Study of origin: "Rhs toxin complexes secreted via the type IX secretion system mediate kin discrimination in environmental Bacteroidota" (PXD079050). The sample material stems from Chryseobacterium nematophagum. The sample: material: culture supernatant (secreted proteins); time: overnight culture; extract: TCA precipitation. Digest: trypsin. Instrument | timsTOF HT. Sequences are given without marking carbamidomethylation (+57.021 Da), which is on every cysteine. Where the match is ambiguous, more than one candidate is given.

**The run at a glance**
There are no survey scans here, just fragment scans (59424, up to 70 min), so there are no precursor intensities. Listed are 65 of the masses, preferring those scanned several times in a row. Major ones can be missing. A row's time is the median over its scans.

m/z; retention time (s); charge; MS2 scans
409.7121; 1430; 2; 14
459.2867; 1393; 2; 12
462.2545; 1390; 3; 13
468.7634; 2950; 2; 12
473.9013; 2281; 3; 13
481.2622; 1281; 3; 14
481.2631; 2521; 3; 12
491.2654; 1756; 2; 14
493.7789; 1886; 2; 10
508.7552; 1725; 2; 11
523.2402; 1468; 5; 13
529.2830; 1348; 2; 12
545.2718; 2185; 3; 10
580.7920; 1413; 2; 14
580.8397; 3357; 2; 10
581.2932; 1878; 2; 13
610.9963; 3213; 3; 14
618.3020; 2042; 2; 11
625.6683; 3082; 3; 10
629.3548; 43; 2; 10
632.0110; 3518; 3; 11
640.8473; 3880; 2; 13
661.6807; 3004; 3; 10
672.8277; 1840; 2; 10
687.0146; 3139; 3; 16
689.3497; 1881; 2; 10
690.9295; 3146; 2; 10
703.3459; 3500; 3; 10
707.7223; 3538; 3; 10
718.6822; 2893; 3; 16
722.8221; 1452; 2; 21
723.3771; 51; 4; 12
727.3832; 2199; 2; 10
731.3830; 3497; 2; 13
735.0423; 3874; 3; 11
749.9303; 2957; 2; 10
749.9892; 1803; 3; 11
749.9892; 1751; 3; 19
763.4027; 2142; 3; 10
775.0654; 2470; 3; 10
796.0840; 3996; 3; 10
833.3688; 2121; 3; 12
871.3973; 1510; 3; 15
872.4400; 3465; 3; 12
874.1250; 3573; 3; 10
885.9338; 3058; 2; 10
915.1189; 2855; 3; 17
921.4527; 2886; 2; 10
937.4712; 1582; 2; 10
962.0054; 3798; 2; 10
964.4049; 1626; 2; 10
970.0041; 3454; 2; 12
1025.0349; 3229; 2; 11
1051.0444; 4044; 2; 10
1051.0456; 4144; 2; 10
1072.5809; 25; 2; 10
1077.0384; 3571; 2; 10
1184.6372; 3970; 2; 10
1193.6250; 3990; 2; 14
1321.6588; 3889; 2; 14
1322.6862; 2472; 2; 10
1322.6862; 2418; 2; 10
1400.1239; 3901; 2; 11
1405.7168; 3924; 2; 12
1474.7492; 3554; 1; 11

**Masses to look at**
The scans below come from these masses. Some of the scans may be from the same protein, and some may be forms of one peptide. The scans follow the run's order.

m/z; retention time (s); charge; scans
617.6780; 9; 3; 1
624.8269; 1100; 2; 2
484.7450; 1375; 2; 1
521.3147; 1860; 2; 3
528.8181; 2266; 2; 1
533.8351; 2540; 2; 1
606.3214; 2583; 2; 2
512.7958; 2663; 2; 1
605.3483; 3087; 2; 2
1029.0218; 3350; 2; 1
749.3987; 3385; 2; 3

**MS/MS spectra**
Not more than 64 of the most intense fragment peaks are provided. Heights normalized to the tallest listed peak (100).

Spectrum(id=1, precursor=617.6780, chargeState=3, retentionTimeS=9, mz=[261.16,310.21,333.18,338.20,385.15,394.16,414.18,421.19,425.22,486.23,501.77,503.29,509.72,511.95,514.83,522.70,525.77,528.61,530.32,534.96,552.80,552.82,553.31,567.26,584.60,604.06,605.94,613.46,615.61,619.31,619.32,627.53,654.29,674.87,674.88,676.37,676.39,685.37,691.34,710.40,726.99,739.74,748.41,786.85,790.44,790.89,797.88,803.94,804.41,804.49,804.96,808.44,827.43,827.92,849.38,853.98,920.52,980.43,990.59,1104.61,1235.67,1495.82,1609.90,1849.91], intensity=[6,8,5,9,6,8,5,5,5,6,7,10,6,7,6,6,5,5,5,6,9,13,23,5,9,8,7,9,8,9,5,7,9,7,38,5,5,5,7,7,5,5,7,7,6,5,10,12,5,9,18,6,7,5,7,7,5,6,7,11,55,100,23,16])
Matches:
- ELIFLMDGKIEVTSKK | high, 90%
From: histidine kinase (D1632_08235, A0A3M7LA22)
Fragment assignments: 338.20 [b3-H2O+], 503.29 [b4+], 552.82 [y10++], 674.88 [y12++], 748.41 [y13++], 804.49 [y7+], 804.96 [y14++], 1104.61 [y10+], 1235.67 [y11+], 1495.82 [y13+]

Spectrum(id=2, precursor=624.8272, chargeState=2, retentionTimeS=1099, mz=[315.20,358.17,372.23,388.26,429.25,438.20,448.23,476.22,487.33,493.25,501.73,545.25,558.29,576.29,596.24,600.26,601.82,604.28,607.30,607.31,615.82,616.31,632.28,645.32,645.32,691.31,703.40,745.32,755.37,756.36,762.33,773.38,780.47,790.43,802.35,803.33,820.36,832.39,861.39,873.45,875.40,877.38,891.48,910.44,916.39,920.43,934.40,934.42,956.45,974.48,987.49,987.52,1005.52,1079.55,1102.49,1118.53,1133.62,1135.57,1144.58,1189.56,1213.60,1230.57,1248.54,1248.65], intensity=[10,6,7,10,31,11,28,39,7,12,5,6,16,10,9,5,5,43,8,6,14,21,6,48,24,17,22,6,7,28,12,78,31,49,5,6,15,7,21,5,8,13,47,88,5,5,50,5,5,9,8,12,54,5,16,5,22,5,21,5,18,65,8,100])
Matches:
- DKNTSSEVLQK | very high, 99%
From: SH3 domain-containing protein (D1632_08155, A0A3M7LC13)
Fragment assignments: 358.17 [b3+], 388.26 [y3+], 487.33 [y4+], 615.82 [parent-H2O++], 616.31 [parent-NH3++], 703.40 [y6+], 762.33 [b7+], 790.43 [y7+], 861.39 [b8+], 891.48 [y8+], 974.48 [b9+], 987.52 [y9-H2O+], 1005.52 [y9+], 1133.62 [y10+], 1248.65 [parent+]

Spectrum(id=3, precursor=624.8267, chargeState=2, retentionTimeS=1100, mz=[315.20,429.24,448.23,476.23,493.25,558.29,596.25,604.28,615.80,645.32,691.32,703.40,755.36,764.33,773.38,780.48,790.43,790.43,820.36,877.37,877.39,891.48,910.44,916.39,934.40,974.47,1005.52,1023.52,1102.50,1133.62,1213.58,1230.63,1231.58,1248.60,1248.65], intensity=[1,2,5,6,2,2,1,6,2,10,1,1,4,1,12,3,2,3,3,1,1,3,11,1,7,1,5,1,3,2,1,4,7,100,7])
Same precursor as scan 2 and at about the same time. Shared peaks include scan 2's b9+, y6+, y7+, y8+, y9+ and y10+.
Matches:
- DKNTSSEVLQK | high, 90%
From: SH3 domain-containing protein (D1632_08155, A0A3M7LC13)
Fragment assignments: 703.40 [y6+], 790.43 [y7+], 891.48 [y8+], 974.47 [b9+], 1005.52 [y9+], 1133.62 [y10+], 1248.65 [parent+]

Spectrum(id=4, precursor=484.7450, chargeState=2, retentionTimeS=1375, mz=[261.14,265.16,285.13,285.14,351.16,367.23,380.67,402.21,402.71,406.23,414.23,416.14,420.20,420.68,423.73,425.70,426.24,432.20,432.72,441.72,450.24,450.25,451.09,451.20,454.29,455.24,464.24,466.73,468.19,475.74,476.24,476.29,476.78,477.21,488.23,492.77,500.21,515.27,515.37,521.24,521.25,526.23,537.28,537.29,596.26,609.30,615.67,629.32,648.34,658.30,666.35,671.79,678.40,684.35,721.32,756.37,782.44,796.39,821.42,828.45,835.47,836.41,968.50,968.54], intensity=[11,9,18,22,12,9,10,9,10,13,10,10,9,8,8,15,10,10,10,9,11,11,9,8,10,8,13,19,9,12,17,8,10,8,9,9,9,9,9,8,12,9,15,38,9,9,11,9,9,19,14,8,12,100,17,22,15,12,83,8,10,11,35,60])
Matches:
- FHFSTTTK | very high, 99%
From: Class C beta-lactamase-related serine hydrolase (D1632_06335, A0A3M7LB36)
Fragment assignments: 285.14 [b2+], 402.21 [y7-H2O++], 432.20 [b3+], 450.25 [y4+], 475.74 [parent-H2O++], 537.29 [y5+], 666.35 [y6-H2O+], 684.35 [y6+], 721.32 [b6+], 821.42 [y7+]

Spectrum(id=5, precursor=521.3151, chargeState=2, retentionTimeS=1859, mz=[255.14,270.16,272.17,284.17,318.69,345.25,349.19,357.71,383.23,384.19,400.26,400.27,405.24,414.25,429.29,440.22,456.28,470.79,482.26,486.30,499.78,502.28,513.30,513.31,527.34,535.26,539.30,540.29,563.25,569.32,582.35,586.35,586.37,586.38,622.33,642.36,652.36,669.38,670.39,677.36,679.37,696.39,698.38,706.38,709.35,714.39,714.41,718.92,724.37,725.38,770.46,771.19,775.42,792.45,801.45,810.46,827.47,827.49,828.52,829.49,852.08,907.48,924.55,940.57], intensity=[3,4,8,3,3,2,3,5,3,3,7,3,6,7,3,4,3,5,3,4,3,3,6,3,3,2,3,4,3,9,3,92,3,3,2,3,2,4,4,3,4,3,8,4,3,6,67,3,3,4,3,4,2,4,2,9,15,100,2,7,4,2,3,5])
Matches:
- TILQWKPR | very high, 99%
From: Aldehyde reductase (D1632_07130, A0A3M7LD64)
Fragment assignments: 255.14 [y2-NH3+], 272.17 [y2+], 349.19 [y5-NH3++], 357.71 [y5++], 400.27 [y3+], 414.25 [y6++], 456.28 [b4+], 470.79 [y7++], 540.29 [internal-QWKP], 569.32 [y4-NH3+], 586.35 [y4+], 642.36 [b5+], 714.41 [y5+], 770.46 [b6+], 810.46 [y6-NH3+], 827.49 [y6+], 940.57 [y7+]

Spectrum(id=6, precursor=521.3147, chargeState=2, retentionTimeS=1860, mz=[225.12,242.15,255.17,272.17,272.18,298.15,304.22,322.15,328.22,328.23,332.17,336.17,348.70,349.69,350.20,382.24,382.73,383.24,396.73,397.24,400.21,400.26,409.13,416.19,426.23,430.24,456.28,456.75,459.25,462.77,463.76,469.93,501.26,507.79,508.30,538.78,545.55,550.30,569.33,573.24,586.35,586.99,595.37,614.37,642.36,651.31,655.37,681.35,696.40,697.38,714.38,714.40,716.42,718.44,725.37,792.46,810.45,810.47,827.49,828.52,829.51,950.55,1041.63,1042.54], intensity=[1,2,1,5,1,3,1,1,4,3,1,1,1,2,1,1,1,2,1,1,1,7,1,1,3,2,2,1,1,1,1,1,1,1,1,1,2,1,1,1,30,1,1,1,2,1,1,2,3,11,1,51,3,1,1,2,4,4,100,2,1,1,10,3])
The same precursor as scan 5 and at about the same time. The peaks in common include scan 5's b4+, b5+, y2+, y4+, y5+ and y6+.
Matches:
- TILQWKPR | very high, 99%
From: Aldehyde reductase (D1632_07130, A0A3M7LD64)
Fragment assignments: 242.15 [internal-LQ], 272.17 [y2+], 328.22 [b3+], 383.24 [y3-NH3+], 456.28 [b4+], 586.35 [y4+], 614.37 [a5+], 642.36 [b5+], 697.38 [y5-NH3+], 714.40 [y5+], 810.47 [y6-NH3+], 827.49 [y6+], 1041.63 [parent+]

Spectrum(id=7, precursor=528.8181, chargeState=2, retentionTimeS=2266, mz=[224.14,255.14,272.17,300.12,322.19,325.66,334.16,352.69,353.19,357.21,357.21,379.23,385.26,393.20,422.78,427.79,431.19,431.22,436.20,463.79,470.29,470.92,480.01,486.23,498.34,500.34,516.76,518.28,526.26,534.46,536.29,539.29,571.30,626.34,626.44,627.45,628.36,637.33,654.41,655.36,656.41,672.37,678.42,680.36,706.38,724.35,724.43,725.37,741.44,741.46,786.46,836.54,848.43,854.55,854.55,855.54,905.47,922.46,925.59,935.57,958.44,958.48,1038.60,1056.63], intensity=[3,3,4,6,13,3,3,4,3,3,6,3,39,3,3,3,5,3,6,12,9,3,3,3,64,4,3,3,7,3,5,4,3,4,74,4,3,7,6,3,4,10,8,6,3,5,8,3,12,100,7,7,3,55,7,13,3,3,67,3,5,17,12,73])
Matches:
- MALDKILPR | very high, 99%
From: 5'-nucleotidase SurE (surE, A0A3M7LDH8)
Fragment assignments: 255.14 [y2-NH3+], 272.17 [y2+], 357.21 [internal-LDK], 385.26 [y3+], 431.19 [b4+], 470.29 [internal-LDKI], 498.34 [y4+], 626.44 [y5+], 672.37 [b6+], 724.43 [y6-NH3+], 741.46 [y6+], 836.54 [y7-H2O+], 854.55 [y7+], 925.59 [y8+], 1056.63 [parent+]

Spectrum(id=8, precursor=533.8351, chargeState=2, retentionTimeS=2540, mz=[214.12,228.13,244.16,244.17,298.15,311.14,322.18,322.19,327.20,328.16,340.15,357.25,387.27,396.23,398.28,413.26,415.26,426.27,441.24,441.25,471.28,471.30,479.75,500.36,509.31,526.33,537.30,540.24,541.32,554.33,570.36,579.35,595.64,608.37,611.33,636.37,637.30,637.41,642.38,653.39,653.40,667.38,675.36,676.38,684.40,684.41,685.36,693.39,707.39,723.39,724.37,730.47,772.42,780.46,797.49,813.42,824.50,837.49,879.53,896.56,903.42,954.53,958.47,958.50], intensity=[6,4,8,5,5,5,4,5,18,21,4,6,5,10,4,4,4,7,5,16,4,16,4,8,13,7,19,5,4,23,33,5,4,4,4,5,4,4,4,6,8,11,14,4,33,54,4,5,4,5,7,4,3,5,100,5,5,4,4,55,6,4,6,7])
Matches:
- GIVLNVNIPK | very high, 99%
From: 5'-nucleotidase SurE (surE, A0A3M7LDH8)
Fragment assignments: 214.12 [internal-NV], 228.13 [internal-LN], 244.16 [y2+], 327.20 [internal-VLN], 328.16 [internal-NVN], 357.25 [y3+], 426.27 [internal-VLNV], 441.25 [internal-LNVN], 471.30 [y4+], 570.36 [y5+], 579.35 [b6-NH3+], 667.38 [y6-NH3+], 684.41 [y6+], 693.39 [b7-NH3+], 780.46 [y7-NH3+], 797.49 [y7+], 879.53 [y8-NH3+], 896.56 [y8+]

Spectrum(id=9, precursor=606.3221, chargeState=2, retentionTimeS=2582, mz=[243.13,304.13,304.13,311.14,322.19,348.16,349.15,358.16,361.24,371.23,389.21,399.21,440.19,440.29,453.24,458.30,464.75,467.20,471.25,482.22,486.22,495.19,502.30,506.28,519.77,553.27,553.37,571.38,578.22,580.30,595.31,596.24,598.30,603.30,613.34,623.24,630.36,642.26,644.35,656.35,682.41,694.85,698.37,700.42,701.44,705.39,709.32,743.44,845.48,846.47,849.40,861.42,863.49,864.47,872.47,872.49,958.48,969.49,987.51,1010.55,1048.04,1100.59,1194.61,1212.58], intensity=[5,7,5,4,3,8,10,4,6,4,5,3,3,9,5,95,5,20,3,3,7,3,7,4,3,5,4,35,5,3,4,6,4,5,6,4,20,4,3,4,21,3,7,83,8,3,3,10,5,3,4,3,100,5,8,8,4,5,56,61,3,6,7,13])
Matches:
- SNFYELPTLK | very high, 99%
From: SH3 domain-containing protein (D1632_08155, A0A3M7LC13)
Fragment assignments: 243.13 [internal-EL], 311.14 [internal-FY], 349.15 [b3+], 361.24 [y3+], 440.29 [y4-H2O+], 458.30 [y4+], 495.19 [b4-NH3+], 553.37 [y5-H2O+], 571.38 [y5+], 623.24 [b5-H2O+], 682.41 [y6-H2O+], 700.42 [y6+], 845.48 [y7-H2O+], 846.47 [y7-NH3+], 863.49 [y7+], 1010.55 [y8+]

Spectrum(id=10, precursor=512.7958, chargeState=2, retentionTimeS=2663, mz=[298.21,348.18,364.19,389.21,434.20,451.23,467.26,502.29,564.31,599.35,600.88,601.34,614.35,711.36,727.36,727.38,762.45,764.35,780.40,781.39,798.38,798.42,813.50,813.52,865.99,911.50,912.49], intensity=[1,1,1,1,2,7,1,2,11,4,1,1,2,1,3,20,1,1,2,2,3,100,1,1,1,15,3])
Matches:
- IIAYLFER | very high, 99%
From: SH3 domain-containing protein (D1632_08155, A0A3M7LC13)
Fragment assignments: 298.21 [b3+], 364.19 [y5++], 434.20 [y3-NH3+], 451.23 [y3+], 564.31 [y4+], 727.38 [y5+], 780.40 [y6-H2O+], 781.39 [y6-NH3+], 798.42 [y6+], 911.50 [y7+]

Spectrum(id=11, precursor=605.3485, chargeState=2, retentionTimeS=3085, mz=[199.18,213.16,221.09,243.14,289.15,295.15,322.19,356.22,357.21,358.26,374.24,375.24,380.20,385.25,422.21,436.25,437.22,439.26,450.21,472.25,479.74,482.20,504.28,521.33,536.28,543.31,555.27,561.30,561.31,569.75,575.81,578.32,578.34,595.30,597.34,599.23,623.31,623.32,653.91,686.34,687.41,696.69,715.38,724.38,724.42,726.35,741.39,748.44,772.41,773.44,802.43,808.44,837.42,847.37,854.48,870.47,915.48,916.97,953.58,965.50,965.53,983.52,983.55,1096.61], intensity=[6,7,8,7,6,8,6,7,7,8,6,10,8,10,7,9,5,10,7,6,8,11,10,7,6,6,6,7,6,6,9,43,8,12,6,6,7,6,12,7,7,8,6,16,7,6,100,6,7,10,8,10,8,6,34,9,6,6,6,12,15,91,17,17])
Matches:
- ILEIYGFNLK | very high, 99%
From: SH3 domain-containing protein (D1632_08155, A0A3M7LC13)
Fragment assignments: 199.18 [a2+], 221.09 [internal-YG], 356.22 [b3+], 357.21 [y3-NH3+], 374.24 [y3+], 482.20 [internal-YGFN], 504.28 [y4-NH3+], 561.30 [y5-NH3+], 578.32 [y5+], 741.39 [y6+], 854.48 [y7+], 965.50 [y8-H2O+], 983.52 [y8+], 1096.61 [y9+]

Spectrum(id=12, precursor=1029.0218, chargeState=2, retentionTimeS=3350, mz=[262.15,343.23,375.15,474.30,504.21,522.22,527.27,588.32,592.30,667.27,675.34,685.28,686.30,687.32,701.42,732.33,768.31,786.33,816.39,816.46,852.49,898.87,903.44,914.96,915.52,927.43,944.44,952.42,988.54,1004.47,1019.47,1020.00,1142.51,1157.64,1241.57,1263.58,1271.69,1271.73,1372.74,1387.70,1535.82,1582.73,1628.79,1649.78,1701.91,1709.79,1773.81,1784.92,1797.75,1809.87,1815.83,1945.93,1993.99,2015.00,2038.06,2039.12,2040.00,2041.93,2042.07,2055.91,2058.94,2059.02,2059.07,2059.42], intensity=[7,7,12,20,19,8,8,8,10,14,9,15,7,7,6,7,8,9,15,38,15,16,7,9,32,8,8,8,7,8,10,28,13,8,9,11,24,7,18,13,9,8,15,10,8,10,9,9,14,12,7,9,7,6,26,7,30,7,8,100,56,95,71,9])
Matches:
- TGDTFYTNELVDNILVSR | very high, 99%
From: Alpha/beta hydrolase (D1631_01680, A0A3M7TBD0)
Fragment assignments: 262.15 [y2+], 375.15 [b4+], 474.30 [y4+], 504.21 [b5-H2O+], 522.22 [b5+], 667.27 [b6-H2O+], 685.28 [b6+], 701.42 [y6+], 768.31 [b7-H2O+], 786.33 [b7+], 816.46 [y7+], 915.52 [y8+], 1020.00 [parent-H2O++], 1142.51 [b10+], 1157.64 [y10+], 1241.57 [b11+], 1271.69 [y11+], 1372.74 [y12+], 1535.82 [y13+]

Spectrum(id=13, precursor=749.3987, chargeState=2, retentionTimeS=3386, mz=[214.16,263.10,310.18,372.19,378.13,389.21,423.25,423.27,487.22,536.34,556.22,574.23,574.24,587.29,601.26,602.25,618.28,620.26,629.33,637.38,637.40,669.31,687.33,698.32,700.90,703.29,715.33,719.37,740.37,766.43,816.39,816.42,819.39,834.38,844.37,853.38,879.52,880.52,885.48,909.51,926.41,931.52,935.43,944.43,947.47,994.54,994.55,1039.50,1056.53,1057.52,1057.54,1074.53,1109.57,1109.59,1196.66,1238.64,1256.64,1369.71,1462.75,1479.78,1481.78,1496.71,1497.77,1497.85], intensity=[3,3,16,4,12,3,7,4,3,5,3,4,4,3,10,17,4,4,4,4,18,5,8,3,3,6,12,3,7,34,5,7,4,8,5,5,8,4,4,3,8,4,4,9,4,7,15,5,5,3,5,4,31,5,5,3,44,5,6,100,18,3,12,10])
Matches:
- QIFDDIETIIYK | very high, 99%
From: SH3 domain-containing protein (D1632_08155, A0A3M7LC13)
Fragment assignments: 214.16 [a2+], 263.10 [internal-FD], 310.18 [y2+], 372.19 [b3-NH3+], 378.13 [internal-FDD], 423.25 [y3+], 487.22 [b4-NH3+], 536.34 [y4+], 601.26 [b5-H2O+], 602.25 [b5-NH3+], 637.40 [y5+], 715.33 [b6-NH3+], 766.43 [y6+], 844.37 [b7-NH3+], 879.52 [y7+], 944.43 [b8-H2O+], 994.55 [y8+], 1057.52 [b9-H2O+], 1109.57 [y9+], 1238.64 [y10-H2O+], 1256.64 [y10+], 1369.71 [y11+]

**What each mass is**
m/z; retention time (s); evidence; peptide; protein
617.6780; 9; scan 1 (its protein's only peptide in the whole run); ELIFLMDGKIEVTSKK; histidine kinase (A0A3M7LA22) (rests on one peptide)
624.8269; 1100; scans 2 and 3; DKNTSSEVLQK; SH3 domain-containing protein (A0A3M7LC13)
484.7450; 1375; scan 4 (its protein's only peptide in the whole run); FHFSTTTK; Class C beta-lactamase-related serine hydrolase (A0A3M7LB36) (rests on one peptide)
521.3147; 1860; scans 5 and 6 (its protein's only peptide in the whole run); TILQWKPR; Aldehyde reductase (A0A3M7LD64) (rests on one peptide)
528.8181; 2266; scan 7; MALDKILPR; surE
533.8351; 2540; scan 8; GIVLNVNIPK; surE
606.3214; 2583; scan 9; SNFYELPTLK; SH3 domain-containing protein (A0A3M7LC13)
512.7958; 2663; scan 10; IIAYLFER; SH3 domain-containing protein (A0A3M7LC13)
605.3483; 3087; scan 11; ILEIYGFNLK; SH3 domain-containing protein (A0A3M7LC13)
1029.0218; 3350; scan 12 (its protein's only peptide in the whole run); TGDTFYTNELVDNILVSR; Alpha/beta hydrolase (A0A3M7TBD0) (rests on one peptide)
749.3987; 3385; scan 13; QIFDDIETIIYK; SH3 domain-containing protein (A0A3M7LC13)

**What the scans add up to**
- Scans 2, 3, 9, 10, 11 and 13: 5 peptides of SH3 domain-containing protein (D1632_08155, A0A3M7LC13). These scans cover residues 89-98, 215-226, 264-271, 298-307 and 337-347 of its 383 residues.
- Scans 7 and 8: 2 peptides of 5'-nucleotidase SurE (surE, A0A3M7LDH8). These scans cover residues 80-88 and 162-171 of its 256 residues.